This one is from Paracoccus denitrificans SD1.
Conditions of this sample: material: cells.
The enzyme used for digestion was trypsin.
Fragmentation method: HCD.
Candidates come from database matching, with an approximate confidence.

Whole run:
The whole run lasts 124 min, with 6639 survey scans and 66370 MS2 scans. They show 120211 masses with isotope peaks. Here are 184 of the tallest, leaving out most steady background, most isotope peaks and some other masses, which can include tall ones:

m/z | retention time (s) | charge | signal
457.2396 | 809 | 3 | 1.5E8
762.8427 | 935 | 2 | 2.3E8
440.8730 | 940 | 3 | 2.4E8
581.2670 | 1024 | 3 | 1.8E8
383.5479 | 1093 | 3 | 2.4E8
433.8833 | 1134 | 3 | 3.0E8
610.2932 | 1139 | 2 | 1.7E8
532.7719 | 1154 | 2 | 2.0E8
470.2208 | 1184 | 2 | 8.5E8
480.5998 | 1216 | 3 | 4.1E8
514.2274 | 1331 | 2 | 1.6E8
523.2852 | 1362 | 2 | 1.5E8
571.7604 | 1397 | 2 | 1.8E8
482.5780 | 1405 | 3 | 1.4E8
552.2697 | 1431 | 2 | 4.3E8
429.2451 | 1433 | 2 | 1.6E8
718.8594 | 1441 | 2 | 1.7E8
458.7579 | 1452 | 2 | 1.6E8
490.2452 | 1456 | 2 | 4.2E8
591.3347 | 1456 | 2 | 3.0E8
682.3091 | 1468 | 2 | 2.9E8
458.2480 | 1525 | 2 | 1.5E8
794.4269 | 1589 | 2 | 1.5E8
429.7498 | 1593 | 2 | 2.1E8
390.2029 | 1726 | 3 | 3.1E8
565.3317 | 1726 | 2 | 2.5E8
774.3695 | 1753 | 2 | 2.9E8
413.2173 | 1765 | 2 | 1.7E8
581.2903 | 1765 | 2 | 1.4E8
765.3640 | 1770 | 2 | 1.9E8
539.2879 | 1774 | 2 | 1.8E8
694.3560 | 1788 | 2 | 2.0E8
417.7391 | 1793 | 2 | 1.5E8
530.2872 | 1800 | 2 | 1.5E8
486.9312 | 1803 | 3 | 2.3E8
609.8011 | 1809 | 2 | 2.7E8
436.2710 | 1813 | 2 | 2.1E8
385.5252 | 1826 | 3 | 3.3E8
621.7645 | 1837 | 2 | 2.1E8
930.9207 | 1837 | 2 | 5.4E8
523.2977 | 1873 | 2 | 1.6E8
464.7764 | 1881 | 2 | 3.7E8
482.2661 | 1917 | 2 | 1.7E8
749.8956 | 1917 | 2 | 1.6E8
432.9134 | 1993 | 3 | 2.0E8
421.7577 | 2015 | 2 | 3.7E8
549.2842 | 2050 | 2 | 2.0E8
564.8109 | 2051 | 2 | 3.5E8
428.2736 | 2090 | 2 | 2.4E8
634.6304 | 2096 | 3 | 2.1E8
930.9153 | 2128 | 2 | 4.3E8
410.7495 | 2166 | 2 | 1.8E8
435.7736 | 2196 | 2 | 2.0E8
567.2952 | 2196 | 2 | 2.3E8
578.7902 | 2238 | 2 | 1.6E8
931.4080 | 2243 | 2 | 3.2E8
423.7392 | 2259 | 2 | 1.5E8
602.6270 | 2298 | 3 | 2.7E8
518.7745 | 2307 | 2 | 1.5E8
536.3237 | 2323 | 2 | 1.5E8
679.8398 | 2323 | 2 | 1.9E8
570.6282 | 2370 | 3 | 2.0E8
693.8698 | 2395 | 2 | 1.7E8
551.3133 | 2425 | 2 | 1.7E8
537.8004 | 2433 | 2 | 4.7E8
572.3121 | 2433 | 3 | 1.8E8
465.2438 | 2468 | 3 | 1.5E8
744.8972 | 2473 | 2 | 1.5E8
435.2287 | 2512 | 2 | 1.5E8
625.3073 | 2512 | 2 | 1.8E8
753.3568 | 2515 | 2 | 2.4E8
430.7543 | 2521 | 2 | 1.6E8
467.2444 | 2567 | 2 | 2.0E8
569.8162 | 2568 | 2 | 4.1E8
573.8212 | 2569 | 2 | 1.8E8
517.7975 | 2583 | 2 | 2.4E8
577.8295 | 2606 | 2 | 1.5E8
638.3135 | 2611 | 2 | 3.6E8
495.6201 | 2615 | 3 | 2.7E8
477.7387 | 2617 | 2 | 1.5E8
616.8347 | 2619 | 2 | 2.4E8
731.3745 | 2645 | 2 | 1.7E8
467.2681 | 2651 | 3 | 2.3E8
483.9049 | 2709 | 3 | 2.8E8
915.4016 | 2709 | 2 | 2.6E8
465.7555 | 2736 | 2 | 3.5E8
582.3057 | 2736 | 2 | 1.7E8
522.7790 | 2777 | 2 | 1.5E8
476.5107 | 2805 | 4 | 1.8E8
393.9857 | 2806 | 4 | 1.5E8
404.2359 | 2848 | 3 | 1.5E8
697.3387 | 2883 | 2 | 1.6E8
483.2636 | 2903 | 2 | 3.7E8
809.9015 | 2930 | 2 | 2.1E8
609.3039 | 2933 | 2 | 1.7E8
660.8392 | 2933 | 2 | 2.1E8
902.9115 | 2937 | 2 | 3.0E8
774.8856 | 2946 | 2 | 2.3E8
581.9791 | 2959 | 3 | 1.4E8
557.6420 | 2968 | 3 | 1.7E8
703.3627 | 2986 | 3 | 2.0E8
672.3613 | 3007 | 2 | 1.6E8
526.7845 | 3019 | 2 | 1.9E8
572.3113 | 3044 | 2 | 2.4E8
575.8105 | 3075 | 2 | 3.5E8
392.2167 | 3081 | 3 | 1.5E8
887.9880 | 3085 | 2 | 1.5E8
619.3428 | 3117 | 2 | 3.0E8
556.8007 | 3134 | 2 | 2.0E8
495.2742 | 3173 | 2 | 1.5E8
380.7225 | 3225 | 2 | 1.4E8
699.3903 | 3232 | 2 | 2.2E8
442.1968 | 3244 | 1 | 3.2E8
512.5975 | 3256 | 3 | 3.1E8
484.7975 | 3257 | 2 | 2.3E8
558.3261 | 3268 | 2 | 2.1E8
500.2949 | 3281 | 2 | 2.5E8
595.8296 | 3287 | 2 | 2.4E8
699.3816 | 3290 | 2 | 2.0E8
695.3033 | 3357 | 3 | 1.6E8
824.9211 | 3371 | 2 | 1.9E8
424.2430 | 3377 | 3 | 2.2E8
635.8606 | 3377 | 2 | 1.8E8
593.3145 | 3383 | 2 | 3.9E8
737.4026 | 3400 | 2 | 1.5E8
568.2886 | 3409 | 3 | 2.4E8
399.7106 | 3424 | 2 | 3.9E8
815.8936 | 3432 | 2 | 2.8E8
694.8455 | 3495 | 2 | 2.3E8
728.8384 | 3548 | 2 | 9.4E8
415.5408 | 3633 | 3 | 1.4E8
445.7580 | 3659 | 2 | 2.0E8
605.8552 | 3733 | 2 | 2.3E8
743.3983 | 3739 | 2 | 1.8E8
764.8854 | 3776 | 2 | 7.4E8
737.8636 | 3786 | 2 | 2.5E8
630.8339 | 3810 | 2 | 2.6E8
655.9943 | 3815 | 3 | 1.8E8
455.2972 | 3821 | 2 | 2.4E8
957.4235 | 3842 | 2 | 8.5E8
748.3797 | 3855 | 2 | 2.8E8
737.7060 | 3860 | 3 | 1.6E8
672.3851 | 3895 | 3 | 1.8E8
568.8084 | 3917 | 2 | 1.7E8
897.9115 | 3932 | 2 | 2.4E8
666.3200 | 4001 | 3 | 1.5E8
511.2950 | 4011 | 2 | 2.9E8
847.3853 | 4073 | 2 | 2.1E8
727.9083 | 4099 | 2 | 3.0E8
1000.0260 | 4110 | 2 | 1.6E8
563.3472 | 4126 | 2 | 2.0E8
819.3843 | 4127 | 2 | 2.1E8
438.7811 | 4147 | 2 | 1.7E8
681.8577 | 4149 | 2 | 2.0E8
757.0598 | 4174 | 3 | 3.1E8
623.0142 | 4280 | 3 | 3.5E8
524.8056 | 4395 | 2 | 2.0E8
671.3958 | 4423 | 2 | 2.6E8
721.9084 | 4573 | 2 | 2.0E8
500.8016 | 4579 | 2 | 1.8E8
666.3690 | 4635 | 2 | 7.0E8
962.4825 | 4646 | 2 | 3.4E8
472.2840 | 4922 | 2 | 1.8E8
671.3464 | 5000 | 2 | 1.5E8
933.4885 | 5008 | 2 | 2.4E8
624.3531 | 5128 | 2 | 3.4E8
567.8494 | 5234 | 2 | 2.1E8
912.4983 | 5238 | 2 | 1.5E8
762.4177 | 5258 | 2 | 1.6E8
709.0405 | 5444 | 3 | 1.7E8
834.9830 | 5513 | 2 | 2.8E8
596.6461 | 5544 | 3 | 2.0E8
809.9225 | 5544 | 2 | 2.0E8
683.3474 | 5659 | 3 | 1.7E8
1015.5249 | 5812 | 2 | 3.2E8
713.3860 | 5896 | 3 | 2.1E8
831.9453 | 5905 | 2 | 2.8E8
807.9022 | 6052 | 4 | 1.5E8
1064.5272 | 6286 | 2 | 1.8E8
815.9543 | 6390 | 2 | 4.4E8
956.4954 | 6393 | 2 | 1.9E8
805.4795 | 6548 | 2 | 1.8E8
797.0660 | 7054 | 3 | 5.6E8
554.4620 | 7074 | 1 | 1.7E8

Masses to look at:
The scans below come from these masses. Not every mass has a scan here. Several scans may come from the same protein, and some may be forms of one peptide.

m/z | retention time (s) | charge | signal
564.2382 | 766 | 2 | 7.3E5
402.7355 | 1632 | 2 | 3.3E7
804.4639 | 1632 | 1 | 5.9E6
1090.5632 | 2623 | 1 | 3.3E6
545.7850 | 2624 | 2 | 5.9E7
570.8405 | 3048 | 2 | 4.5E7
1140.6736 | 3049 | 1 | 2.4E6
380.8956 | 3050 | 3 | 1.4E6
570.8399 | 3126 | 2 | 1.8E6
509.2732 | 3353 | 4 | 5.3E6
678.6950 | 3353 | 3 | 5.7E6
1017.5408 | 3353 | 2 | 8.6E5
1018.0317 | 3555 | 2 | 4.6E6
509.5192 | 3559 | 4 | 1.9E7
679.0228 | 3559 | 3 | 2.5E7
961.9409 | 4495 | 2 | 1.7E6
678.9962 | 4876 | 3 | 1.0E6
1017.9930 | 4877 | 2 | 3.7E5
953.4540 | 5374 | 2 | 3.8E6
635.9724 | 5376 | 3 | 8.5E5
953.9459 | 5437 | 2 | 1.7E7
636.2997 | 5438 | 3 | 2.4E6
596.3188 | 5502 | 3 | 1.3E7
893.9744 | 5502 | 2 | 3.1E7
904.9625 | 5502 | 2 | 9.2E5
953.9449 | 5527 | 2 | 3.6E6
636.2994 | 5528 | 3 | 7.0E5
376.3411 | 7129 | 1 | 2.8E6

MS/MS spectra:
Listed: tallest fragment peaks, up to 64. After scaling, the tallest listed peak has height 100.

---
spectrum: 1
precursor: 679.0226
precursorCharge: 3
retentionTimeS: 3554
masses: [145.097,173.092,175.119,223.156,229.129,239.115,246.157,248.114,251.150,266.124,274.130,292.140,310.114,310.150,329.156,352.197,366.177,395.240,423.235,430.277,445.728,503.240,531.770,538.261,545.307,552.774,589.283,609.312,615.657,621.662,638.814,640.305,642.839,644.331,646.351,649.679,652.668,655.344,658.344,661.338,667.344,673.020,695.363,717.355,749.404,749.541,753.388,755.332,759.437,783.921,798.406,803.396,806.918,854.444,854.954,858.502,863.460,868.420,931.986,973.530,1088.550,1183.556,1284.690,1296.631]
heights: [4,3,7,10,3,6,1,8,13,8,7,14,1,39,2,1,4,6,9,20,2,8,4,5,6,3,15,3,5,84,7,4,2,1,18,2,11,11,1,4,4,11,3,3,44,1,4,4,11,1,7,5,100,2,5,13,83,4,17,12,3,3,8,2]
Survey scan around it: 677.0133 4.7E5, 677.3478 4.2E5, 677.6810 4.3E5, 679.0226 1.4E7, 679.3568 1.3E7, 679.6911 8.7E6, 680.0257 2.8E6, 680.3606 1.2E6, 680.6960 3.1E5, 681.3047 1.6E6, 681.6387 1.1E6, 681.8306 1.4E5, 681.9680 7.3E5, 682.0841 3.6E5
Proposed peptide: ATHLN[Deamidated]GRPVDDVLTDAIAR [0.99]
Matched peaks: y1 (175.119) | y2 (246.157) | y4 (430.277) | y5 (545.307) | y6 (646.351) | y7 (759.437) | y8 (858.502) | y9 (973.530) | y10 (1088.550) | y12 (1284.690) | y12 2+ (642.839) | y14 2+ (749.404) | y15 2+ (806.918) | y16 2+ (863.460) | y17 2+ (931.986) | y17 3+ (621.662) | y18 3+ (655.344) | b2 (173.092) | b3 (310.150) | b4 (423.235) | b5 (538.261) | b10 2+ (531.770) | b11 2+ (589.283) | b12 2+ (638.814) | b13 2+ (695.363) | b15 2+ (803.396) | y2-NH3 (229.129) | y15-NH3 2+ (798.406) | y16-NH3 2+ (854.954) | b3-H2O (292.140) | a2 (145.097) | a4 (395.240) | parent-H2O 3+ (673.020) | int. HL-CO (223.156) | int. TH (239.115) | int. HL (251.150) | int. N[Deamidated]GR (329.156) | int. THL (352.197) | int. HLN[Deamidated] (366.177)

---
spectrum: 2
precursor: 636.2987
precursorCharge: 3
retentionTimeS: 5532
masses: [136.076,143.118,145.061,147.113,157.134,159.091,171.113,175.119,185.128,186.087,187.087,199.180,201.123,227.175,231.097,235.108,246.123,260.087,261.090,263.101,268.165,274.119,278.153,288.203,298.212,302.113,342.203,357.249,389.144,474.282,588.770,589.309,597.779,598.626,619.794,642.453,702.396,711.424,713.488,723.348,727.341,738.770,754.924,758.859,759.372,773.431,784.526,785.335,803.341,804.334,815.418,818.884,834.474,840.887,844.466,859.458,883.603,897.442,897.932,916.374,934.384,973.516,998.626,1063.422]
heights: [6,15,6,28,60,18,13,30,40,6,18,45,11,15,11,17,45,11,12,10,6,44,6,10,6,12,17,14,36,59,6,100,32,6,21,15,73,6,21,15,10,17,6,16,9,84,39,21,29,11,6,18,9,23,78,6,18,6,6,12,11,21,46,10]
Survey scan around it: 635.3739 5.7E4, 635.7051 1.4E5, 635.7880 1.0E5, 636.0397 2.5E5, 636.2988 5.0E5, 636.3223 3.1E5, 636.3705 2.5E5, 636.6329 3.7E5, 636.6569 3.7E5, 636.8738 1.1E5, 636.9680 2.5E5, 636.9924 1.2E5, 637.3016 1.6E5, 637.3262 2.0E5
Proposed peptide: ALTETN[Deamidated]GDMEAAIDWLR [0.90]
Matched peaks: y1 (175.119) | y2 (288.203) | y3 (474.282) | y4 (589.309) | y5 (702.396) | y6 (773.431) | y7 (844.466) | y8 (973.516) | b2 (185.128) | b8 (803.341) | b9 (934.384) | b10 (1063.422) | b3-H2O (268.165) | b8-H2O (785.335) | b9-H2O (916.374) | a2 (157.134) | int. TE (231.097) | int. ME (261.090) | int. DW-CO (274.119) | int. DW (302.113) | Imm-W (159.091)

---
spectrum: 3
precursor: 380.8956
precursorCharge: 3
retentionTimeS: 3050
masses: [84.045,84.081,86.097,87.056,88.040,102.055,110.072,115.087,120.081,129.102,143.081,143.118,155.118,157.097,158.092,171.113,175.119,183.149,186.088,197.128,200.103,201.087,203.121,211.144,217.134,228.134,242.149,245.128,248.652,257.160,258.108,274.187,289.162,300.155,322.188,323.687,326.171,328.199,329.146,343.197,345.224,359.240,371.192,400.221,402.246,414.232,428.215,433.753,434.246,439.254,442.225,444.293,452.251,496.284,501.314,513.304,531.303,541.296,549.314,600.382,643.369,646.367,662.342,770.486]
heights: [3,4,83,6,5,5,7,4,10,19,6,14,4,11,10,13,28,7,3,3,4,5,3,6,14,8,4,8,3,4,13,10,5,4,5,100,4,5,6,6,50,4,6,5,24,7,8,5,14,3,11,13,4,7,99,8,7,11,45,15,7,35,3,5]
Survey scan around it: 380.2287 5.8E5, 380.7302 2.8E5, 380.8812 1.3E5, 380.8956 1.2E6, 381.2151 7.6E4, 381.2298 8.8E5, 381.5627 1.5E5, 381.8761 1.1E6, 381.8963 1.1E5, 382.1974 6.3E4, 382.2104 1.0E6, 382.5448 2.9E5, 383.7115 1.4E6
Proposed peptide: VAAEGLVGVAVR [0.99]
Matched peaks: y1 (175.119) | y2 (274.187) | y3 (345.224) | y4 (444.293) | y5 (501.314) | y6 (600.382) | y8 (770.486) | b2 (171.113) | b3 (242.149) | b4 (371.192) | b5 (428.215) | b6 (541.296) | y1-NH3 (158.092) | y2-NH3 (257.160) | y3-NH3 (328.199) | a2 (143.118) | a4 (343.197) | a5 (400.221) | a6 (513.304) | int. AA-CO (115.087) | int. VG-CO (129.102) | int. AA (143.081) | int. VG (157.097) | int. AE (201.087) | int. GVA (228.134) | int. AEG (258.108) | int. EGL (300.155) | int. AAEG (329.146) | Imm-E-H2O (84.045) | Imm-L/I (86.097) | Imm-E (102.055)

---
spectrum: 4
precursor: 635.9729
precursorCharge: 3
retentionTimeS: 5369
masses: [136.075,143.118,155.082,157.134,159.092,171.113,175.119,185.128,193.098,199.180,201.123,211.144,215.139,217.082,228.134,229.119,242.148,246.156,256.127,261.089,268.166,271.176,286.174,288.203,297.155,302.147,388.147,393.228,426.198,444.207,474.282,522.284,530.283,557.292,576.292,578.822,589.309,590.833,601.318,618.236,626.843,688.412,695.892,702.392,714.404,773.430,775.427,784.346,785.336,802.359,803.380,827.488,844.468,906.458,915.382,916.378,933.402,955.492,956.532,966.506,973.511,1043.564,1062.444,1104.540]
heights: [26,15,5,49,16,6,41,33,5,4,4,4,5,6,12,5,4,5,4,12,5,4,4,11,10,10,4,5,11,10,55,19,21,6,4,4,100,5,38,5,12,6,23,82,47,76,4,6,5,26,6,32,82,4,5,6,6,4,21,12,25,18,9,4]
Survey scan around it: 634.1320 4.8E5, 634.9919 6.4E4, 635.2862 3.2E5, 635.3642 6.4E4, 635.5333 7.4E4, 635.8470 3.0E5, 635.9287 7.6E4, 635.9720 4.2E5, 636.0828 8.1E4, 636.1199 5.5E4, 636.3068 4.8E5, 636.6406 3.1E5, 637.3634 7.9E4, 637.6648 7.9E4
Compared with scan 2, the neutral mass is about 0.98 Da lighter. Recurring here: that scan's y1, y2, y3, y4, y5, y6, y7 and y8. Shifted by that mass: scan 2's b8 to 802.359, b9 to 933.402, b10 to 1062.444.
Proposed peptide: ALTETNGDMEAAIDWLR [0.99]
Matched peaks: y1 (175.119) | y2 (288.203) | y3 (474.282) | y4 (589.309) | y5 (702.392) | y6 (773.430) | y7 (844.468) | y8 (973.511) | y9 (1104.540) | b2 (185.128) | b3 (286.174) | b8 (802.359) | b9 (933.402) | b10 (1062.444) | y2-NH3 (271.176) | y8-H2O (955.492) | b3-H2O (268.166) | b8-H2O (784.346) | b8-NH3 (785.336) | b9-H2O (915.382) | b9-NH3 (916.378) | a2 (157.134) | int. ID-CO (201.123) | int. LT (215.139) | int. ID (229.119) | int. ME (261.089) | int. TNGD (388.147) | Imm-W (159.092)

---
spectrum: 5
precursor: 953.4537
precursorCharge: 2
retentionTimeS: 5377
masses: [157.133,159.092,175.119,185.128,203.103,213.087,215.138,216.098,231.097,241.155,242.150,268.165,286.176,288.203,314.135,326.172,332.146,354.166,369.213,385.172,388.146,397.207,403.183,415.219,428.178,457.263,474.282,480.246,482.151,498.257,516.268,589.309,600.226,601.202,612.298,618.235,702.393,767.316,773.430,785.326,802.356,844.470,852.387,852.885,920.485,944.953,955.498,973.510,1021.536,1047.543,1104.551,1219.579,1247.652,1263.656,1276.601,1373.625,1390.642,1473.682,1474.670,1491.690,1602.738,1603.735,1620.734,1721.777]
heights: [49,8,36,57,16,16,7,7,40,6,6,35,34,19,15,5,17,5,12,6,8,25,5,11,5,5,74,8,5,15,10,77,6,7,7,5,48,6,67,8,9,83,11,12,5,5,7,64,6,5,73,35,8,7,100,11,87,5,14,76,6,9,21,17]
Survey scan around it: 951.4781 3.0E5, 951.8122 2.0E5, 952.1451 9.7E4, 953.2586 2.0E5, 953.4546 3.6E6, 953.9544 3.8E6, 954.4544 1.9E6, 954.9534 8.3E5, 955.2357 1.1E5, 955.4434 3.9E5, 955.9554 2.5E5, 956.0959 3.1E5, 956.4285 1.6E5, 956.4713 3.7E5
Same neutral mass as scan 4, at another charge and at about the same time. Shared peaks include that scan's y2, y3, y4, y5, y6, y7, y8 and y9.
Proposed peptide: ALTETNGDMEAAIDWLR [0.99]
Matched peaks: y1 (175.119) | y2 (288.203) | y3 (474.282) | y4 (589.309) | y5 (702.393) | y6 (773.430) | y7 (844.470) | y8 (973.510) | y9 (1104.551) | y10 (1219.579) | y11 (1276.601) | y12 (1390.642) | y13 (1491.690) | y14 (1620.734) | y15 (1721.777) | b2 (185.128) | b3 (286.176) | b4 (415.219) | b5 (516.268) | b8 (802.356) | y8-H2O (955.498) | y12-NH3 (1373.625) | y13-H2O (1473.682) | y13-NH3 (1474.670) | y15-H2O 2+ (852.387) | y15-NH3 2+ (852.885) | b3-H2O (268.165) | b4-H2O (397.207) | b5-H2O (498.257) | b6-H2O (612.298) | b8-NH3 (785.326) | a2 (157.133) | int. TE-CO (203.103) | int. TE-H2O (213.087) | int. LT (215.138) | int. TN (216.098) | int. TE (231.097) | int. TET-H2O (314.135) | int. TET (332.146) | int. TNGD (388.146) | Imm-W (159.092)

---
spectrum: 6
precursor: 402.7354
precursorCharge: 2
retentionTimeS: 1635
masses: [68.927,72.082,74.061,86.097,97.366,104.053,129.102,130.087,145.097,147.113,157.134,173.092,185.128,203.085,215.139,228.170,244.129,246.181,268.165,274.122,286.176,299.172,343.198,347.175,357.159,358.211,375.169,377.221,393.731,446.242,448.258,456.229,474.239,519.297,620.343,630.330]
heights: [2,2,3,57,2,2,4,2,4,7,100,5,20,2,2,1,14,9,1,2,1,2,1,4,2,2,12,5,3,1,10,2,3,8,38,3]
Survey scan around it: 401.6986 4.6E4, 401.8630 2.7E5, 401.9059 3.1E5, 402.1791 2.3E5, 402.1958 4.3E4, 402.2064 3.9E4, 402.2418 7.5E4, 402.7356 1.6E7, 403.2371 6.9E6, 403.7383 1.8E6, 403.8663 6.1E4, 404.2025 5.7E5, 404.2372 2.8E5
Proposed peptide: AITAAMVK [0.99]
Matched peaks: y1 (147.113) | y2 (246.181) | y3 (377.221) | y4 (448.258) | y5 (519.297) | y6 (620.343) | b2 (185.128) | b3 (286.176) | y1-H2O (129.102) | y1-NH3 (130.087) | y2-H2O (228.170) | y7-H2O 2+ (358.211) | b3-H2O (268.165) | a2 (157.134) | parent-H2O 2+ (393.731) | int. TA-CO (145.097) | int. TA (173.092) | int. AM (203.085) | int. IT (215.139) | int. TAA (244.129) | int. AAM (274.122) | int. TAAM (375.169) | Imm-V (72.082) | Imm-T (74.061) | Imm-L/I (86.097) | Imm-M (104.053)

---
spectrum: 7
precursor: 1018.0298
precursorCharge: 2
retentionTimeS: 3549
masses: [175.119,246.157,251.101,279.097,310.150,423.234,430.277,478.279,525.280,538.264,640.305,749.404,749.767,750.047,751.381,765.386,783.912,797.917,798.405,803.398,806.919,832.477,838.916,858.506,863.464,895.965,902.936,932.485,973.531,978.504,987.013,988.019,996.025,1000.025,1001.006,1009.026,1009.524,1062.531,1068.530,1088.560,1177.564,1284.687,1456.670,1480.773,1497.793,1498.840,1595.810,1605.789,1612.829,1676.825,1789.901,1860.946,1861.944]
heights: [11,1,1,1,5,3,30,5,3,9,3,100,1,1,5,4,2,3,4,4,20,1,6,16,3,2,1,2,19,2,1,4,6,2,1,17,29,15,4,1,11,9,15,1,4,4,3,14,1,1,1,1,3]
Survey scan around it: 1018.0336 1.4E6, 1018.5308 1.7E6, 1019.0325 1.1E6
Same neutral mass as scan 1, in a different charge state and at about the same time. The peaks in common include scan 1's y4, y8, y9, y10, y12, y14 2+, y15 2+ and y16 2+.
Proposed peptide: ATHLN[Deamidated]GRPVDDVLTDAIAR [0.99]
Matched peaks: y1 (175.119) | y2 (246.157) | y4 (430.277) | y8 (858.506) | y9 (973.531) | y10 (1088.560) | y12 (1284.687) | y14 (1497.793) | y14 2+ (749.404) | y15 (1612.829) | y15 2+ (806.919) | y16 2+ (863.464) | b3 (310.150) | b4 (423.234) | b5 (538.264) | b7 (751.381) | b10 (1062.531) | b11 (1177.564) | b15 (1605.789) | b15 2+ (803.398) | b16 (1676.825) | b16 2+ (838.916) | b17 (1789.901) | b18 (1860.946) | y14-NH3 (1480.773) | y15-NH3 (1595.810) | y15-H2O 2+ (797.917) | y15-NH3 2+ (798.405) | parent-H2O 2+ (1009.026) | parent-NH3 2+ (1009.524)

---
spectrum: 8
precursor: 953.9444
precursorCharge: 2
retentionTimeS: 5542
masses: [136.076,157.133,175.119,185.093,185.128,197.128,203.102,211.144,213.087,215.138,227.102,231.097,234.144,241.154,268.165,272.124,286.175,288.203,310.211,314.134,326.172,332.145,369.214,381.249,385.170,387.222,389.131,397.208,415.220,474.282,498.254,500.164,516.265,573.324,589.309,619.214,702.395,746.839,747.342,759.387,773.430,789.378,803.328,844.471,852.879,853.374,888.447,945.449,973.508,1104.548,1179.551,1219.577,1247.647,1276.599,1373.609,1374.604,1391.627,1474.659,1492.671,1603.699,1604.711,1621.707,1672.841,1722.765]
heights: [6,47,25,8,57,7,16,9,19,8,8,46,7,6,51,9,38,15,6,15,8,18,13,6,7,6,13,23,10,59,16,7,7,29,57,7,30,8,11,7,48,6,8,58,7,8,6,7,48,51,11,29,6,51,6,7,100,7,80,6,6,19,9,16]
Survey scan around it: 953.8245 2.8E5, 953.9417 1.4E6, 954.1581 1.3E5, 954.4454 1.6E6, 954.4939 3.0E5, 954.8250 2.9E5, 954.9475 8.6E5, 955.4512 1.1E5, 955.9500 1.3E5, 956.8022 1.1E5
Same neutral mass as scan 2, at another charge and at about the same time. The peaks in common include scan 2's y1, y2, y3, y4, y5, y6, y7 and y8.
Proposed peptide: ALTETN[Deamidated]GDMEAAIDWLR [0.99]
Matched peaks: y1 (175.119) | y2 (288.203) | y3 (474.282) | y4 (589.309) | y5 (702.395) | y6 (773.430) | y7 (844.471) | y8 (973.508) | y9 (1104.548) | y10 (1219.577) | y11 (1276.599) | y12 (1391.627) | y13 (1492.671) | y13 2+ (746.839) | y14 (1621.707) | y15 (1722.765) | b2 (185.128) | b3 (286.175) | b4 (415.220) | b5 (516.265) | y12-H2O (1373.609) | y12-NH3 (1374.604) | y13-H2O (1474.659) | y14-H2O (1603.699) | y15-H2O 2+ (852.879) | y15-NH3 2+ (853.374) | b3-H2O (268.165) | b4-H2O (397.208) | b5-H2O (498.254) | a2 (157.133) | a4 (387.222) | int. LT-H2O (197.128) | int. TE-CO (203.102) | int. TE-H2O (213.087) | int. LT (215.138) | int. TE (231.097) | int. EAA (272.124) | int. TET-H2O (314.134) | int. TET (332.145) | int. TN[Deamidated]GD (389.131) | y13 2+ isotope (747.342) | y14-H2O isotope (1604.711)

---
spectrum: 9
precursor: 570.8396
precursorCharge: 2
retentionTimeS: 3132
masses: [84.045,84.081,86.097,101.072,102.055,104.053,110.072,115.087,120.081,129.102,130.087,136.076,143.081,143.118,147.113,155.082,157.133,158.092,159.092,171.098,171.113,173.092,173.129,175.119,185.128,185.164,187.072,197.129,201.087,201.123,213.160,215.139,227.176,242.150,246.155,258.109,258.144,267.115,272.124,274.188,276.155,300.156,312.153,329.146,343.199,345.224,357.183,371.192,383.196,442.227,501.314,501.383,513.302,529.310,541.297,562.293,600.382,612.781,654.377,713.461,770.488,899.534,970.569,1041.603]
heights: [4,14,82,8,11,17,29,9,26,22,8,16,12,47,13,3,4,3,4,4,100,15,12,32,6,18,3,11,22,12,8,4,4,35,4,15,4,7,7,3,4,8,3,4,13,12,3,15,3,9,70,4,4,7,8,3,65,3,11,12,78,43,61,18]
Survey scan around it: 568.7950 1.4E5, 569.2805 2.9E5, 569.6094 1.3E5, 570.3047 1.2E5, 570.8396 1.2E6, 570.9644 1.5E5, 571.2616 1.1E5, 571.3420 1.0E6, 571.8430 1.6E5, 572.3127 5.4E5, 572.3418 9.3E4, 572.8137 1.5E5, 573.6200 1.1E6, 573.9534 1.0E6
The same neutral mass as scan 3, at another charge. Recurring here: scan 3's b4, b6, y1, y2, y3, y5, y6 and y8.
Proposed peptide: VAAEGLVGVAVR [0.99]
Matched peaks: y1 (175.119) | y2 (274.188) | y3 (345.224) | y5 (501.314) | y6 (600.382) | y7 (713.461) | y8 (770.488) | y9 (899.534) | y10 (970.569) | y11 (1041.603) | b2 (171.113) | b3 (242.150) | b4 (371.192) | b6 (541.297) | y1-NH3 (158.092) | a2 (143.118) | a4 (343.199) | a6 (513.302) | int. AA-CO (115.087) | int. AA (143.081) | int. AE-CO (173.092) | int. LV-CO (185.164) | int. EG (187.072) | int. AE (201.087) | int. LV (213.160) | int. AEG (258.109) | int. AAE (272.124) | int. EGL (300.156) | int. AAEG (329.146) | Imm-E-H2O (84.045) | Imm-L/I (86.097) | Imm-E (102.055)

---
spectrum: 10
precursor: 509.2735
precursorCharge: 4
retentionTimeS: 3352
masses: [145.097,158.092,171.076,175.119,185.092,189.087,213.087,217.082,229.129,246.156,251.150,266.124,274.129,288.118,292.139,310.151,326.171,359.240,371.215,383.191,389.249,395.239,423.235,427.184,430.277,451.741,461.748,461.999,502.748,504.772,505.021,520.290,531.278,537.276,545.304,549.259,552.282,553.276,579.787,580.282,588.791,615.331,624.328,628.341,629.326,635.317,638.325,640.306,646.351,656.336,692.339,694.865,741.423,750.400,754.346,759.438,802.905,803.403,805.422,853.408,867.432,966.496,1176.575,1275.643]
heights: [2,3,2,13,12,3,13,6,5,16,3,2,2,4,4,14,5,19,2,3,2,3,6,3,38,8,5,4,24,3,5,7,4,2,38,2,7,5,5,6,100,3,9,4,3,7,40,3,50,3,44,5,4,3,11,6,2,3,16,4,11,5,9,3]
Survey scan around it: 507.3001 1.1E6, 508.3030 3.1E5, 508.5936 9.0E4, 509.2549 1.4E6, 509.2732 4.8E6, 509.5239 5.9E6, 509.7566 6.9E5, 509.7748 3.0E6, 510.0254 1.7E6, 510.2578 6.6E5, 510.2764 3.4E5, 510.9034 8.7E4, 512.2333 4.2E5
Relative to scan 7, the neutral mass is about 0.98 Da lighter. Recurring here: scan 7's b3, b4, y1, y2 and y4. Moved by the same mass, divided by the ion's charge: that scan's b5 to 537.276, b7 to 750.400, b11 to 1176.575, b15 2+ to 802.905.
Proposed peptide: ATHLNGRPVDDVLTDAIAR [0.99]
Matched peaks: y1 (175.119) | y2 (246.156) | y3 (359.240) | y4 (430.277) | y5 (545.304) | y6 (646.351) | y7 (759.438) | b3 (310.151) | b4 (423.235) | b5 (537.276) | b7 (750.400) | b10 2+ (531.278) | b11 (1176.575) | b11 2+ (588.791) | b12 (1275.643) | b12 2+ (638.325) | b13 2+ (694.865) | b15 2+ (802.905) | y1-NH3 (158.092) | y2-NH3 (229.129) | y6-H2O (628.341) | y6-NH3 (629.326) | y7-H2O (741.423) | y7-H2O 2+ (371.215) | b3-H2O (292.139) | b11-H2O 2+ (579.787) | b11-NH3 2+ (580.282) | a2 (145.097) | a4 (395.239) | parent-H2O 4+ (504.772) | parent-NH3 4+ (505.021) | int. TD-CO (189.087) | int. TD (217.082) | int. HL (251.150) | int. TDA (288.118) | int. PVDD (427.184) | b15 2+ isotope (803.403)

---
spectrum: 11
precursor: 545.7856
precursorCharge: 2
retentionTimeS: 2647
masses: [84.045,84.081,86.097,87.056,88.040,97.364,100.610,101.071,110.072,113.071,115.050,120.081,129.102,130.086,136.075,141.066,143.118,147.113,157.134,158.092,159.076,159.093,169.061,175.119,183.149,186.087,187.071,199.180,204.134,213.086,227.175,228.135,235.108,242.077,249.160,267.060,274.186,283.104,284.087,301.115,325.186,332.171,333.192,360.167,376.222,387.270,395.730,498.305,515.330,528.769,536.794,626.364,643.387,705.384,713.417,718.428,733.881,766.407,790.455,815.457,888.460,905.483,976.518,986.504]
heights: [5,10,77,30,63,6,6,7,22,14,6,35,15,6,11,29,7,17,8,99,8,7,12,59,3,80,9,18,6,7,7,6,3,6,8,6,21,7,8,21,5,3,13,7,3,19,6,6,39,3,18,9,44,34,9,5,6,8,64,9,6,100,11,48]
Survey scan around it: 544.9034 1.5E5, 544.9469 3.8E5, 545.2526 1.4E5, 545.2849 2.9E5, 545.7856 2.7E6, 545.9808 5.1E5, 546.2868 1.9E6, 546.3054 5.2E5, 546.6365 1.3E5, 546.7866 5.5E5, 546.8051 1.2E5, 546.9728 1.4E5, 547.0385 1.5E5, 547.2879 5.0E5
Proposed peptide: NADFQQLVR [0.99]
Matched peaks: y1 (175.119) | y2 (274.186) | y3 (387.270) | y4 (515.330) | y5 (643.387) | y6 (790.455) | y6 2+ (395.730) | y7 (905.483) | y8 (976.518) | b2 (186.087) | b3 (301.115) | y4-NH3 (498.305) | y5-NH3 (626.364) | y7-NH3 (888.460) | b2-NH3 (169.061) | b3-H2O (283.104) | b3-NH3 (284.087) | a1 (87.056) | a2 (158.092) | int. AD-CO (159.076) | int. AD (187.071) | Imm-Q-NH3 (84.045) | Imm-L/I (86.097) | Imm-D (88.040) | Imm-Q (101.071) | Imm-F (120.081)

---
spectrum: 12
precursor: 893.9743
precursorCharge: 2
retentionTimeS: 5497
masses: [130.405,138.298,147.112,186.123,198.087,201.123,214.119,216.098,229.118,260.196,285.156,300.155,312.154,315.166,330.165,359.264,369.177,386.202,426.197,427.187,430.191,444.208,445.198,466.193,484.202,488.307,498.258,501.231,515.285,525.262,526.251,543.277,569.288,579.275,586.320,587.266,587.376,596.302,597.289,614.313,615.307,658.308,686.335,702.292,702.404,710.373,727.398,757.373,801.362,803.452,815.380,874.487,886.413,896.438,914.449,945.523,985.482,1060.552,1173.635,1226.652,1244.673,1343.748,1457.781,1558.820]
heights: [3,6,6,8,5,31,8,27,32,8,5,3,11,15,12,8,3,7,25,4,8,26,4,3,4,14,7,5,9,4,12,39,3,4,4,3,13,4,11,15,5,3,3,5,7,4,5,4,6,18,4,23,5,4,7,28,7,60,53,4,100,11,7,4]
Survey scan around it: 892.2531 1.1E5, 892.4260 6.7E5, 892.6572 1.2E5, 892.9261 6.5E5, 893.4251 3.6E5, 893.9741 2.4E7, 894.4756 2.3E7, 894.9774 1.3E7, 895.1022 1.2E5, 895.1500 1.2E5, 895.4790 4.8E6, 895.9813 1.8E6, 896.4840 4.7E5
Proposed peptide: DITNVALDAATDVEVLK [0.99]
Matched peaks: y1 (147.112) | y2 (260.196) | y3 (359.264) | y4 (488.307) | y5 (587.376) | y6 (702.404) | y7 (803.452) | y8 (874.487) | y9 (945.523) | y10 (1060.552) | y11 (1173.635) | y12 (1244.673) | y13 (1343.748) | y14 (1457.781) | y15 (1558.820) | b2 (229.118) | b3 (330.165) | b4 (444.208) | b5 (543.277) | b6 (614.313) | b7 (727.398) | y12-H2O (1226.652) | b3-H2O (312.154) | b4-H2O (426.197) | b5-H2O (525.262) | b5-NH3 (526.251) | b6-H2O (596.302) | b6-NH3 (597.289) | b7-NH3 (710.373) | b9-NH3 (896.438) | a2 (201.123) | a5 (515.285) | a6 (586.320) | int. NV-CO (186.123) | int. TN-H2O (198.087) | int. NV (214.119) | int. TN (216.098) | int. NVA (285.156) | int. ALD (300.155) | int. TNV (315.166) | int. TNVA (386.202)

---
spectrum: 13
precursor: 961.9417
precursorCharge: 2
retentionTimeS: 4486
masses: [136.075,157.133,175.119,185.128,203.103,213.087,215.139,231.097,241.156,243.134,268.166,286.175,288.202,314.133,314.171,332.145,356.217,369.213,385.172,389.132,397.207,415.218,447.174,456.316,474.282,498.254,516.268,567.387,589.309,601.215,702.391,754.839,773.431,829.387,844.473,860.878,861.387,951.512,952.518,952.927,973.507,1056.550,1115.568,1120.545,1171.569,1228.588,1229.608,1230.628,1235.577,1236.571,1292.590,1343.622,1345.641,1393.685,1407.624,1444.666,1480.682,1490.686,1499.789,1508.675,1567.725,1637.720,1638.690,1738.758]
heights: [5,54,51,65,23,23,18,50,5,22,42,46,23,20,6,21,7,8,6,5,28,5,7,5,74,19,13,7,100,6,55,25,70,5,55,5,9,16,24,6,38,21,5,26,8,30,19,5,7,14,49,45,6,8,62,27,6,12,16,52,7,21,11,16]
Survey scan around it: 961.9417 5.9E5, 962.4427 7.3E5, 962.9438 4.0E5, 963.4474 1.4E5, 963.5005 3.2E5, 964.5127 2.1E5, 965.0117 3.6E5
Against scan 2, this peptide measures about 15.99 Da heavier. The peaks in common include scan 2's y1, y2, y3, y4, y5, y6, y7 and y8.
Proposed peptide: ALTETN[Deamidated]GDM[Oxidation]EAAIDWLR [0.99]
Matched peaks: y1 (175.119) | y2 (288.202) | y3 (474.282) | y4 (589.309) | y5 (702.391) | y6 (773.431) | y7 (844.473) | y8 (973.507) | y9 (1120.545) | y10 (1235.577) | y11 (1292.590) | y12 (1407.624) | y13 (1508.675) | y13 2+ (754.839) | y14 (1637.720) | y15 (1738.758) | b2 (185.128) | b3 (286.175) | b4 (415.218) | b5 (516.268) | y9-CH4SO (1056.550) | y10-CH4SO (1171.569) | y11-CH4SO (1228.588) | y12-CH4SO (1343.622) | y13-CH4SO (1444.666) | y15-H2O 2+ (860.878) | b3-H2O (268.166) | b4-H2O (397.207) | b5-H2O (498.254) | a2 (157.133) | parent-H2O 2+ (952.927) | int. TE-CO (203.103) | int. TE-H2O (213.087) | int. LT (215.139) | int. TE (231.097) | int. TET-H2O (314.133) | int. TET (332.145) | int. TN[Deamidated]GD (389.132) | int. TETN[Deamidated] (447.174) | y15-H2O 2+ isotope (861.387)

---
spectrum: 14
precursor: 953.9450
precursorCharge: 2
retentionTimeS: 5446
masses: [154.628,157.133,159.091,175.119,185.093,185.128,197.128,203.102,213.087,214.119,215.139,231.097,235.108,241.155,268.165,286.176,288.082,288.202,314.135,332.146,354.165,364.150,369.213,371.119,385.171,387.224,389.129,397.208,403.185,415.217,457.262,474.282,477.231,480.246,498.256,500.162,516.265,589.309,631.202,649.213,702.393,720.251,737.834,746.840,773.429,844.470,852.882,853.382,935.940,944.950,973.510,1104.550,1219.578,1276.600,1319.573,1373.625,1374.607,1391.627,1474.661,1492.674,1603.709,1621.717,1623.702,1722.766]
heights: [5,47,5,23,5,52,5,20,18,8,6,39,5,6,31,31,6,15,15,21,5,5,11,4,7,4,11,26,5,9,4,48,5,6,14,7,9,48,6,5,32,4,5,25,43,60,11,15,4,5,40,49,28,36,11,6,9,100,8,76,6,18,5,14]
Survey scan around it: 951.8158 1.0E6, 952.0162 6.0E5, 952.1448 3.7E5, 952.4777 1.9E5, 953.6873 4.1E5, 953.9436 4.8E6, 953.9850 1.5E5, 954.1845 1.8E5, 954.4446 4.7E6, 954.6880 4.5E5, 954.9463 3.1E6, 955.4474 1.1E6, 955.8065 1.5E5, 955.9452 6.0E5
The same neutral mass as scan 2, in a different charge state. The peaks in common include that scan's y1, y2, y3, y4, y5, y6, y7 and y8.
Proposed peptide: ALTETN[Deamidated]GDMEAAIDWLR [0.99]
Matched peaks: y1 (175.119) | y2 (288.202) | y3 (474.282) | y4 (589.309) | y5 (702.393) | y6 (773.429) | y7 (844.470) | y8 (973.510) | y9 (1104.550) | y10 (1219.578) | y11 (1276.600) | y12 (1391.627) | y13 (1492.674) | y13 2+ (746.840) | y14 (1621.717) | y15 (1722.766) | b2 (185.128) | b3 (286.176) | b4 (415.217) | b5 (516.265) | y12-H2O (1373.625) | y12-NH3 (1374.607) | y13-H2O (1474.661) | y13-H2O 2+ (737.834) | y14-H2O (1603.709) | y15-H2O 2+ (852.882) | b3-H2O (268.165) | b4-H2O (397.208) | b5-H2O (498.256) | a2 (157.133) | a4 (387.224) | int. LT-H2O (197.128) | int. TE-CO (203.102) | int. TE-H2O (213.087) | int. LT (215.139) | int. TE (231.097) | int. N[Deamidated]GD (288.082) | int. TET-H2O (314.135) | int. TET (332.146) | int. TN[Deamidated]GD (389.129) | Imm-W (159.091) | y15-H2O 2+ isotope (853.382)

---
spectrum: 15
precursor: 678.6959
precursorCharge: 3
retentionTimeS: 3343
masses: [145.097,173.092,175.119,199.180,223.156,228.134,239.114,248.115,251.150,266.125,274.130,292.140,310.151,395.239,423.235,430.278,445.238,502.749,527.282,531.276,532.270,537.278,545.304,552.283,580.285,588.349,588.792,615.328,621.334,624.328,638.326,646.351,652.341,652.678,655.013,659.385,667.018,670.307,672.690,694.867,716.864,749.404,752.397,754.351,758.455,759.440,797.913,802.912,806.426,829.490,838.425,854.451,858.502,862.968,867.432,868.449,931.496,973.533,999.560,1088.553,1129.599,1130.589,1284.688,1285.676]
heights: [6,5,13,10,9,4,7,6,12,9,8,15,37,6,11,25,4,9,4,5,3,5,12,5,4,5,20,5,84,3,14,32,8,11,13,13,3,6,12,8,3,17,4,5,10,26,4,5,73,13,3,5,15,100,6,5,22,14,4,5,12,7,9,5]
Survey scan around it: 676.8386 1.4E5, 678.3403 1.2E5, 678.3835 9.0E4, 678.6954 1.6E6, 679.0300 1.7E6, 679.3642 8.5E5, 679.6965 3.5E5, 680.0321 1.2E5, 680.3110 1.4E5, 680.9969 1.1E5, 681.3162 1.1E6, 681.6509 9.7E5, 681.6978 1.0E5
Same neutral mass as scan 10, in a different charge state and at about the same time. Shared peaks include that scan's b12 2+, b13 2+, b15 2+, y1, y4, y5, y6 and y7.
Proposed peptide: ATHLNGRPVDDVLTDAIAR [0.99]
Matched peaks: y1 (175.119) | y4 (430.278) | y5 (545.304) | y6 (646.351) | y7 (759.440) | y8 (858.502) | y9 (973.533) | y10 (1088.553) | y12 (1284.688) | y14 2+ (749.404) | y15 2+ (806.426) | y16 2+ (862.968) | y17 2+ (931.496) | y17 3+ (621.334) | y18 3+ (655.013) | b2 (173.092) | b3 (310.151) | b4 (423.235) | b5 (537.278) | b10 2+ (531.276) | b11 2+ (588.792) | b12 2+ (638.326) | b13 2+ (694.867) | b15 2+ (802.912) | b16 2+ (838.425) | y15-NH3 2+ (797.913) | y16-NH3 2+ (854.451) | b3-H2O (292.140) | a2 (145.097) | a4 (395.239) | parent-H2O 3+ (672.690) | int. HL-CO (223.156) | int. LN (228.134) | int. TH (239.114) | int. HL (251.150)
Likely co-fragmented peptide: IIDNAAVAAASLAR (2+, m/z 678.39): b5 (527.282) | y6 (588.349) | y7 (659.385) | y8 (758.455) | y9 (829.490) | y12 (1129.599)

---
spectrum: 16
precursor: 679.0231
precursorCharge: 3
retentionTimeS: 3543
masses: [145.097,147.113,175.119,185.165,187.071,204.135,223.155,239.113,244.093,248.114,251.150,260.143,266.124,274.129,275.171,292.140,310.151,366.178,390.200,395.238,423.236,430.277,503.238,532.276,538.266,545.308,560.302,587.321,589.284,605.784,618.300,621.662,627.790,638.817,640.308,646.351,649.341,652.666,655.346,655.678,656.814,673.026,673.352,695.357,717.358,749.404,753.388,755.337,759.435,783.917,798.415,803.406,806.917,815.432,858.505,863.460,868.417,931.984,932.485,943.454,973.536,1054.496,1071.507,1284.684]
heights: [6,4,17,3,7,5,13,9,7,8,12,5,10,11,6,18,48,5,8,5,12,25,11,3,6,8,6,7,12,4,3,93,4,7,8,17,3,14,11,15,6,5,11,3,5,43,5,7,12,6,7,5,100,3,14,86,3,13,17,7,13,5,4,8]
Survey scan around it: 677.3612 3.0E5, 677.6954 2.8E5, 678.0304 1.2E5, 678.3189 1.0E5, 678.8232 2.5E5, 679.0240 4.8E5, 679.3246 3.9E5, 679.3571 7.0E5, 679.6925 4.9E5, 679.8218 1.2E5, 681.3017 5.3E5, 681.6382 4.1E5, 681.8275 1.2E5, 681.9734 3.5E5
Same precursor as scan 1 and at about the same time. The peaks in common include scan 1's y9, y12, y14 2+, y15 2+, y16 2+, y17 2+, y17 3+ and y18 3+.
Proposed peptide: ATHLN[Deamidated]GRPVDDVLTDAIAR [0.99]
Matched peaks: y1 (175.119) | y4 (430.277) | y5 (545.308) | y6 (646.351) | y7 (759.435) | y8 (858.505) | y9 (973.536) | y12 (1284.684) | y14 2+ (749.404) | y15 2+ (806.917) | y16 2+ (863.460) | y17 2+ (931.984) | y17 3+ (621.662) | y18 3+ (655.346) | b3 (310.151) | b4 (423.236) | b5 (538.266) | b11 2+ (589.284) | b12 2+ (638.817) | b13 2+ (695.357) | b3-H2O (292.140) | a2 (145.097) | a4 (395.238) | parent-H2O 3+ (673.026) | parent-NH3 3+ (673.352) | int. DA (187.071) | int. HL-CO (223.155) | int. TH (239.113) | int. HL (251.150) | int. HLN[Deamidated] (366.178) | y18 3+ isotope (655.678) | y17 2+ isotope (932.485)

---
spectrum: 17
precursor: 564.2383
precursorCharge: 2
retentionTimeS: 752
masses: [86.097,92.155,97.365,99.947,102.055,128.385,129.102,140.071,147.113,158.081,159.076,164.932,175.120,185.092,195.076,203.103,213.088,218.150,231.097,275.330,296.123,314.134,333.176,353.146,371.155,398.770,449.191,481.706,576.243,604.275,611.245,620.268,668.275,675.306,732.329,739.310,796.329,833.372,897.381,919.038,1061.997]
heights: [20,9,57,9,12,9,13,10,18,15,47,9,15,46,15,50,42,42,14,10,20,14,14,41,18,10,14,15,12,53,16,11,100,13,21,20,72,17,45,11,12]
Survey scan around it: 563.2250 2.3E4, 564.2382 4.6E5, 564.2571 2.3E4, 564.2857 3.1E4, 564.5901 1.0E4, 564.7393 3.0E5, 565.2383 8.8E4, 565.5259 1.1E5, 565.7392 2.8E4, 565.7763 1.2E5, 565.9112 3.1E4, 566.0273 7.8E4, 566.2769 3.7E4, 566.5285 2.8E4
Proposed peptide: ETTGAGMM[Oxidation]DAK [0.60]; ETTGAGM[Oxidation]MDAK [0.40]
The site of the modification is ambiguous.
Matched peaks, assuming the first: y1 (147.113) | y2 (218.150) | y3 (333.176) | y5 (611.245) | y6 (668.275) | y7 (739.310) | y8 (796.329) | y9 (897.381) | y9 2+ (449.191) | b2 (231.097) | y1-H2O (129.102) | y6-CH4SO (604.275) | y8-CH4SO (732.329) | b2-H2O (213.088) | b3-H2O (314.134) | b4-H2O (371.155) | a1 (102.055) | a2 (203.103) | int. TG (159.076)

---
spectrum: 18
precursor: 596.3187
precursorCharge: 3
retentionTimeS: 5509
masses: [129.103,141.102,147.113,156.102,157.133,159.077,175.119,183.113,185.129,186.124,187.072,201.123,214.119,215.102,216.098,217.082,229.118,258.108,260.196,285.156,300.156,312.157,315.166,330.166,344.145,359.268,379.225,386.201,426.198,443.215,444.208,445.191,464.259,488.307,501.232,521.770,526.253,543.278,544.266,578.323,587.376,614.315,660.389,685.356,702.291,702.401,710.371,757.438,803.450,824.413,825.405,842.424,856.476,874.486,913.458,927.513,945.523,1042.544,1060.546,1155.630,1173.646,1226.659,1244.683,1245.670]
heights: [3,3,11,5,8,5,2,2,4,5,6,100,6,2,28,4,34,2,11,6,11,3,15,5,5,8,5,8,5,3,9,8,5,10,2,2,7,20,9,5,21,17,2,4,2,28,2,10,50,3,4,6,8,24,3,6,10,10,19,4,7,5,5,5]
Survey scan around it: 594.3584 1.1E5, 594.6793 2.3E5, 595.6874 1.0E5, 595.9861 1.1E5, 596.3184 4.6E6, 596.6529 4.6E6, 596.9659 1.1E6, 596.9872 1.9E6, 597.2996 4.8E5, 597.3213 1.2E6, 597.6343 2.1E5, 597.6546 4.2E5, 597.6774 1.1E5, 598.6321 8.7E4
The same neutral mass as scan 12, in a different charge state and at about the same time. Recurring here: scan 12's y5, y6, y7, y8, y9, y10, y11 and y12.
Proposed peptide: DITNVALDAATDVEVLK [0.99]
Matched peaks: y1 (147.113) | y2 (260.196) | y3 (359.268) | y4 (488.307) | y5 (587.376) | y6 (702.401) | y7 (803.450) | y8 (874.486) | y9 (945.523) | y10 (1060.546) | y11 (1173.646) | y12 (1244.683) | b2 (229.118) | b3 (330.166) | b4 (444.208) | b5 (543.278) | b6 (614.315) | b8 (842.424) | b9 (913.458) | y1-H2O (129.103) | y8-H2O (856.476) | y9-H2O (927.513) | y9-H2O 2+ (464.259) | y10-H2O (1042.544) | y10-H2O 2+ (521.770) | y11-H2O (1155.630) | y12-H2O (1226.659) | b3-H2O (312.157) | b4-H2O (426.198) | b5-NH3 (526.253) | b7-NH3 (710.371) | b8-H2O (824.413) | b8-NH3 (825.405) | a2 (201.123) | int. AL-CO (157.133) | int. DA-CO (159.077) | int. AL (185.129) | int. NV-CO (186.124) | int. DA (187.072) | int. NV (214.119) | int. DV (215.102) | int. TN (216.098) | int. TD (217.082) | int. DAA (258.108) | int. NVA (285.156) | int. ALD (300.156) | int. TNV (315.166) | int. DVE (344.145) | int. TNVA (386.201) | int. DVEV (443.215) | int. TDVE (445.191)

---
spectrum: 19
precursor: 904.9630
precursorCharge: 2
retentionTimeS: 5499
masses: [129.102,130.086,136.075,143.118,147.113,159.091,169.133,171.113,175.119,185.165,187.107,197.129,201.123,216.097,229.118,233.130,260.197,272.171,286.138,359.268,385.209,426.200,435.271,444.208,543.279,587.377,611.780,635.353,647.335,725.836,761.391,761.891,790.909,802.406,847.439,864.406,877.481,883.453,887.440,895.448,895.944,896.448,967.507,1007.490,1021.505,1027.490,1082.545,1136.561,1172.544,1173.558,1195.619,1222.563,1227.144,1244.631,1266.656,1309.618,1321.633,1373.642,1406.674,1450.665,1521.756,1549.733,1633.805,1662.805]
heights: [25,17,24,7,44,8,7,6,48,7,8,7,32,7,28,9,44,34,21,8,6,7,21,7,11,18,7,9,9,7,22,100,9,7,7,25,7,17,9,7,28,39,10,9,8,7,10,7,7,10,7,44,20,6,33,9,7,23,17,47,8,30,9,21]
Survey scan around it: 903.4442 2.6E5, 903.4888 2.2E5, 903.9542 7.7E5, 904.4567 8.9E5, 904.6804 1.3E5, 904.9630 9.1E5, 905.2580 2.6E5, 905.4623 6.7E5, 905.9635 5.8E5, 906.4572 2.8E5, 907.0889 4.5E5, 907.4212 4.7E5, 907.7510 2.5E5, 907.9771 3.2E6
Compared with scan 18, this peptide measures about 21.98 Da heavier. The peaks in common include scan 18's b2, b4, b5, y1, y2, y3 and y5. Shifted by that mass: scan 18's b8 to 864.406, y10 to 1082.545, y11 to 1195.619, y12 to 1266.656.
Proposed peptide: DITNVALDAATDVEVLK with a sodium ion in place of a proton (+21.982 Da); the site is not settled [0.90]
Matched peaks: y1 (147.113) | y2 (260.197) | y3 (359.268) | y5 (587.377) | y10 (1082.545) | y11 (1195.619) | y12 (1266.656) | y15 2+ (790.909) | b2 (229.118) | b4 (444.208) | b5 (543.279) | b8 (864.406) | b12 (1222.563) | b13 (1321.633) | b14 (1450.665) | b15 (1549.733) | b16 (1662.805) | y1-H2O (129.102) | y1-NH3 (130.086) | b4-H2O (426.200) | a2 (201.123) | parent-NH3 2+ (896.448) | int. VA-CO (143.118) | int. VA (171.113) | int. TN (216.097)

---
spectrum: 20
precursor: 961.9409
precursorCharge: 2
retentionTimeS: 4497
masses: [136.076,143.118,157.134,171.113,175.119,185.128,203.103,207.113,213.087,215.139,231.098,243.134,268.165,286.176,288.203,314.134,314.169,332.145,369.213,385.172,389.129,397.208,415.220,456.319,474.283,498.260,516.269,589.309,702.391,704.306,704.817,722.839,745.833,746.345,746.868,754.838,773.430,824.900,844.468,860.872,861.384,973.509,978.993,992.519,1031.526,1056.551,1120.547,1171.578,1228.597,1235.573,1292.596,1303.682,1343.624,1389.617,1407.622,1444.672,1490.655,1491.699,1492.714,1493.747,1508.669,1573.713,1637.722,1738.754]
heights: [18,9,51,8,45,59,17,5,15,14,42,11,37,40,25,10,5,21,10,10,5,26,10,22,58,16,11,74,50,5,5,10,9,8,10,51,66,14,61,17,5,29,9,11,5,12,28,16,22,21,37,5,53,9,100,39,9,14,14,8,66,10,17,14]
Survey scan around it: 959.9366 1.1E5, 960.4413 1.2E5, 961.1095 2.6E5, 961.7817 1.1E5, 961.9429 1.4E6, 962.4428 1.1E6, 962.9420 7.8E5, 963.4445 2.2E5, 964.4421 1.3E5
The same precursor as scan 13 and at about the same time. Shared peaks include that scan's y9, y10, y11, y12, y13, y13 2+, y14 and y15.
Proposed peptide: ALTETN[Deamidated]GDM[Oxidation]EAAIDWLR [0.99]
Matched peaks: y1 (175.119) | y2 (288.203) | y3 (474.283) | y4 (589.309) | y5 (702.391) | y6 (773.430) | y7 (844.468) | y8 (973.509) | y9 (1120.547) | y10 (1235.573) | y11 (1292.596) | y12 (1407.622) | y13 (1508.669) | y13 2+ (754.838) | y14 (1637.722) | y15 (1738.754) | b2 (185.128) | b3 (286.176) | b4 (415.220) | b5 (516.269) | y9-CH4SO (1056.551) | y10-CH4SO (1171.578) | y11-CH4SO (1228.597) | y12-CH4SO (1343.624) | y12-H2O (1389.617) | y13-CH4SO (1444.672) | y13-H2O (1490.655) | y13-CH4SO 2+ (722.839) | y13-H2O 2+ (745.833) | y14-CH4SO (1573.713) | y15-H2O 2+ (860.872) | b3-H2O (268.165) | b4-H2O (397.208) | b5-H2O (498.260) | a2 (157.134) | int. TE-CO (203.103) | int. TE-H2O (213.087) | int. LT (215.139) | int. TE (231.098) | int. TET-H2O (314.134) | int. TET (332.145) | int. TN[Deamidated]GD (389.129)

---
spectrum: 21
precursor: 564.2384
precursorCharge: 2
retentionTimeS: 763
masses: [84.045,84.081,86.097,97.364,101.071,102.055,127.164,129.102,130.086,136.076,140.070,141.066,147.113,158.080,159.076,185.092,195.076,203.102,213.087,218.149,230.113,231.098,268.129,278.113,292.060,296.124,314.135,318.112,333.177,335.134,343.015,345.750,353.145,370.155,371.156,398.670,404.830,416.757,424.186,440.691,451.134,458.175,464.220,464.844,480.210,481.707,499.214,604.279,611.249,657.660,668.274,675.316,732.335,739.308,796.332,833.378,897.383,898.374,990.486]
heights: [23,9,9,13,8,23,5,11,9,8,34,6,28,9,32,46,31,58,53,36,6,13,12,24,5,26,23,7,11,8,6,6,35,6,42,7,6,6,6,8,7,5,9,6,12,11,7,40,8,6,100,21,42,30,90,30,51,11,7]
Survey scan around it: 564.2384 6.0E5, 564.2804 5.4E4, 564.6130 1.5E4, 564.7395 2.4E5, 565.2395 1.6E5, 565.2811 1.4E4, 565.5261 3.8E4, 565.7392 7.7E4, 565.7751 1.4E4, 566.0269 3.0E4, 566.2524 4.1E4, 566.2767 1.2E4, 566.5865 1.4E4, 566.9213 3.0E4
Proposed peptide: ETTGAGMM[Oxidation]DAK [0.80]; ETTGAGM[Oxidation]MDAK [0.15]
The site of the modification is ambiguous.
Matched peaks, assuming the first: y1 (147.113) | y2 (218.149) | y3 (333.177) | y4 (480.210) | y5 (611.249) | y6 (668.274) | y7 (739.308) | y7 2+ (370.155) | y8 (796.332) | y8 2+ (398.670) | y9 (897.383) | b2 (231.098) | y1-H2O (129.102) | y1-NH3 (130.086) | y6-CH4SO (604.279) | y7-CH4SO (675.316) | y8-CH4SO (732.335) | y9-CH4SO (833.378) | b2-H2O (213.087) | b3-H2O (314.135) | b4-H2O (371.156) | b6-H2O (499.214) | a1 (102.055) | a2 (203.102) | int. TG-H2O (141.066) | int. TG (159.076) | int. TGA (230.113) | int. GMM[Oxidation]D (451.134) | Imm-E-H2O (84.045) | Imm-K-NH3 (84.081)

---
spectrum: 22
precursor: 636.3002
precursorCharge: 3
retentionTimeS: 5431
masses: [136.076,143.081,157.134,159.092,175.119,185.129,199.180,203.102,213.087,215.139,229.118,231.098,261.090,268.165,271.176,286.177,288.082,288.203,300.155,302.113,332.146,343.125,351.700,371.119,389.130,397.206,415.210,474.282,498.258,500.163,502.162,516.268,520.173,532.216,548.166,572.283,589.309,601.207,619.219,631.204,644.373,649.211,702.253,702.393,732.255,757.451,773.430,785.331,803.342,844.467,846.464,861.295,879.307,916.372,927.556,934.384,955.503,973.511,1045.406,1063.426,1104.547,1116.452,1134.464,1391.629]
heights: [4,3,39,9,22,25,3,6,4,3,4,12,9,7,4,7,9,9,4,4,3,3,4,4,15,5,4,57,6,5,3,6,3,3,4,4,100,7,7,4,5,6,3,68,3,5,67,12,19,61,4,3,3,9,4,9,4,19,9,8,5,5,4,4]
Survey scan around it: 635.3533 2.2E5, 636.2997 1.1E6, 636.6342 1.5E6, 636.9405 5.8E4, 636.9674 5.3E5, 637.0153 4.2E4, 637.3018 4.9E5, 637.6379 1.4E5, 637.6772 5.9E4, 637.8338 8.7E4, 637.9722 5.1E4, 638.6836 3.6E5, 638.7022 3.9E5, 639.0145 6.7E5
The same neutral mass as scan 14, in a different charge state and at about the same time. Shared peaks include scan 14's y3, y4, y5, y6, y7, y8, y9 and y12.
Proposed peptide: ALTETN[Deamidated]GDMEAAIDWLR [0.95]
Matched peaks: y1 (175.119) | y2 (288.203) | y3 (474.282) | y4 (589.309) | y5 (702.393) | y5 2+ (351.700) | y6 (773.430) | y7 (844.467) | y8 (973.511) | y9 (1104.547) | y12 (1391.629) | b2 (185.129) | b3 (286.177) | b5 (516.268) | b8 (803.342) | b9 (934.384) | b10 (1063.426) | b11 (1134.464) | y2-NH3 (271.176) | y4-NH3 (572.283) | y8-H2O (955.503) | b3-H2O (268.165) | b4-H2O (397.206) | b5-H2O (498.258) | b8-H2O (785.331) | b9-H2O (916.372) | b10-H2O (1045.406) | b11-H2O (1116.452) | a2 (157.134) | int. AA (143.081) | int. TE-CO (203.102) | int. TE-H2O (213.087) | int. LT (215.139) | int. ID (229.118) | int. TE (231.098) | int. ME (261.090) | int. N[Deamidated]GD (288.082) | int. AID (300.155) | int. DW (302.113) | int. TET (332.146) | int. TN[Deamidated]GD (389.130) | Imm-W (159.092)

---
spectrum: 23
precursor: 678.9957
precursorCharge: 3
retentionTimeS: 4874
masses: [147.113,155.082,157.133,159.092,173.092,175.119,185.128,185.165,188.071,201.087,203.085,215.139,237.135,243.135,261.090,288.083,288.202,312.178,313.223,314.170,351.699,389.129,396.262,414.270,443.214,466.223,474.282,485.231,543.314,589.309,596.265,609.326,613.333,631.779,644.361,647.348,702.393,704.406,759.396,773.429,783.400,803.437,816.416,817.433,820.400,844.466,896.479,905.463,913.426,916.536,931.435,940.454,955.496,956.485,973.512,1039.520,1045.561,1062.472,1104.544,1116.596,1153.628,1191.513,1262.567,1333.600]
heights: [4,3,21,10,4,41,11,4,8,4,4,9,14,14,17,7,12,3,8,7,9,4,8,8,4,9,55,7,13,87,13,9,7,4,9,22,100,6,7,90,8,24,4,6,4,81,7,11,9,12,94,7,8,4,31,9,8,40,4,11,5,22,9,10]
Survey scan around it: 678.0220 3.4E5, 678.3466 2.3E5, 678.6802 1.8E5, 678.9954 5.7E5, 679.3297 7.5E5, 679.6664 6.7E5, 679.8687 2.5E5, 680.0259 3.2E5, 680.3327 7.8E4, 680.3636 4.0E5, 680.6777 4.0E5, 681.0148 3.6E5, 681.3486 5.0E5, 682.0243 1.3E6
Compared with scan 22, this peptide measures about 128.09 Da heavier. Shared peaks include that scan's y3, y4, y5, y5 2+, y6, y7, y8 and y9. Shifted by that mass: scan 22's b2 to 313.223 (b3 here), b3 to 414.270 (b4 here), b5 to 644.361 (b6 here), b8 to 931.435 (b9 here), b9 to 1062.472 (b10 here).
Proposed peptide: KALTETN[Deamidated]GDMEAAIDWLR [0.99]
Matched peaks: y1 (175.119) | y2 (288.202) | y3 (474.282) | y4 (589.309) | y5 (702.393) | y5 2+ (351.699) | y6 (773.429) | y7 (844.466) | y8 (973.512) | y9 (1104.544) | b3 (313.223) | b4 (414.270) | b5 (543.314) | b6 (644.361) | b7 (759.396) | b8 (816.416) | b9 (931.435) | b9 2+ (466.223) | b10 (1062.472) | b11 (1191.513) | b11 2+ (596.265) | b12 (1262.567) | b12 2+ (631.779) | b13 (1333.600) | y8-H2O (955.496) | y8-NH3 (956.485) | b4-H2O (396.262) | b6-NH3 2+ (314.170) | b9-H2O (913.426) | int. AL-CO (157.133) | int. EA-CO (173.092) | int. AL (185.128) | int. EA (201.087) | int. LT (215.139) | int. ME (261.090) | int. N[Deamidated]GD (288.083) | int. TN[Deamidated]GD (389.129) | Imm-W (159.092)

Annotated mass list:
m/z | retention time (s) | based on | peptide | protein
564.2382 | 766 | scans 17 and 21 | ETTGAGMM[Oxidation]DAK (site uncertain) | tsf
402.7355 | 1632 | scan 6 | AITAAMVK | tsf
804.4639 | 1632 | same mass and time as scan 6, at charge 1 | AITAAMVK | tsf
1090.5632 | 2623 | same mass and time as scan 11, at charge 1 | NADFQQLVR | tsf
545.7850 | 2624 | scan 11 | NADFQQLVR | tsf
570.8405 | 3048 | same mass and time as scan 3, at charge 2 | VAAEGLVGVAVR | tsf
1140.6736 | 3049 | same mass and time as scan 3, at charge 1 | VAAEGLVGVAVR | tsf
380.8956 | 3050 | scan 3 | VAAEGLVGVAVR | tsf
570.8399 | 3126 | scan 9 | VAAEGLVGVAVR | tsf
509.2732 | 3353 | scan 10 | ATHLNGRPVDDVLTDAIAR | tsf
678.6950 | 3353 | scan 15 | ATHLNGRPVDDVLTDAIAR | tsf
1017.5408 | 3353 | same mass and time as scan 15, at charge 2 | ATHLNGRPVDDVLTDAIAR | tsf
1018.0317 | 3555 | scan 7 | ATHLN[Deamidated]GRPVDDVLTDAIAR | tsf
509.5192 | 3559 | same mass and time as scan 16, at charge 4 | ATHLN[Deamidated]GRPVDDVLTDAIAR | tsf
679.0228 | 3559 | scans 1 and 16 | ATHLN[Deamidated]GRPVDDVLTDAIAR | tsf
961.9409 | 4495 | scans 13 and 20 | ALTETN[Deamidated]GDM[Oxidation]EAAIDWLR | tsf
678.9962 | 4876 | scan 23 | KALTETN[Deamidated]GDMEAAIDWLR | tsf
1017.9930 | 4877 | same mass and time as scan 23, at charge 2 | KALTETN[Deamidated]GDMEAAIDWLR | tsf
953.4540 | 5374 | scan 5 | ALTETNGDMEAAIDWLR | tsf
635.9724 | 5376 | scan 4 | ALTETNGDMEAAIDWLR | tsf
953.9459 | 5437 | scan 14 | ALTETN[Deamidated]GDMEAAIDWLR | tsf
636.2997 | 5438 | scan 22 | ALTETN[Deamidated]GDMEAAIDWLR | tsf
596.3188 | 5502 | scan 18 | DITNVALDAATDVEVLK | tsf
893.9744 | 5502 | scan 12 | DITNVALDAATDVEVLK | tsf
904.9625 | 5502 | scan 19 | DITNVALDAATDVEVLK with a sodium ion in place of a proton (+21.982 Da) (unlocalised) | tsf
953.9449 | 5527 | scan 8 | ALTETN[Deamidated]GDMEAAIDWLR | tsf
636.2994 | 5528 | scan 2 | ALTETN[Deamidated]GDMEAAIDWLR | tsf
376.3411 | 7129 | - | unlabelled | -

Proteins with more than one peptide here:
- Scans 1, 2, 3, 4, 5, 6, 7, 8, 9, 10, 11, 12, 13, 14, 15, 16, 17, 18, 19, 20, 21, 22 and 23: 8 peptides of Elongation factor Ts (tsf, A1B8E8). These scans cover residues 2-9, 13-41, 55-66 and 85-129 of its 296 residues.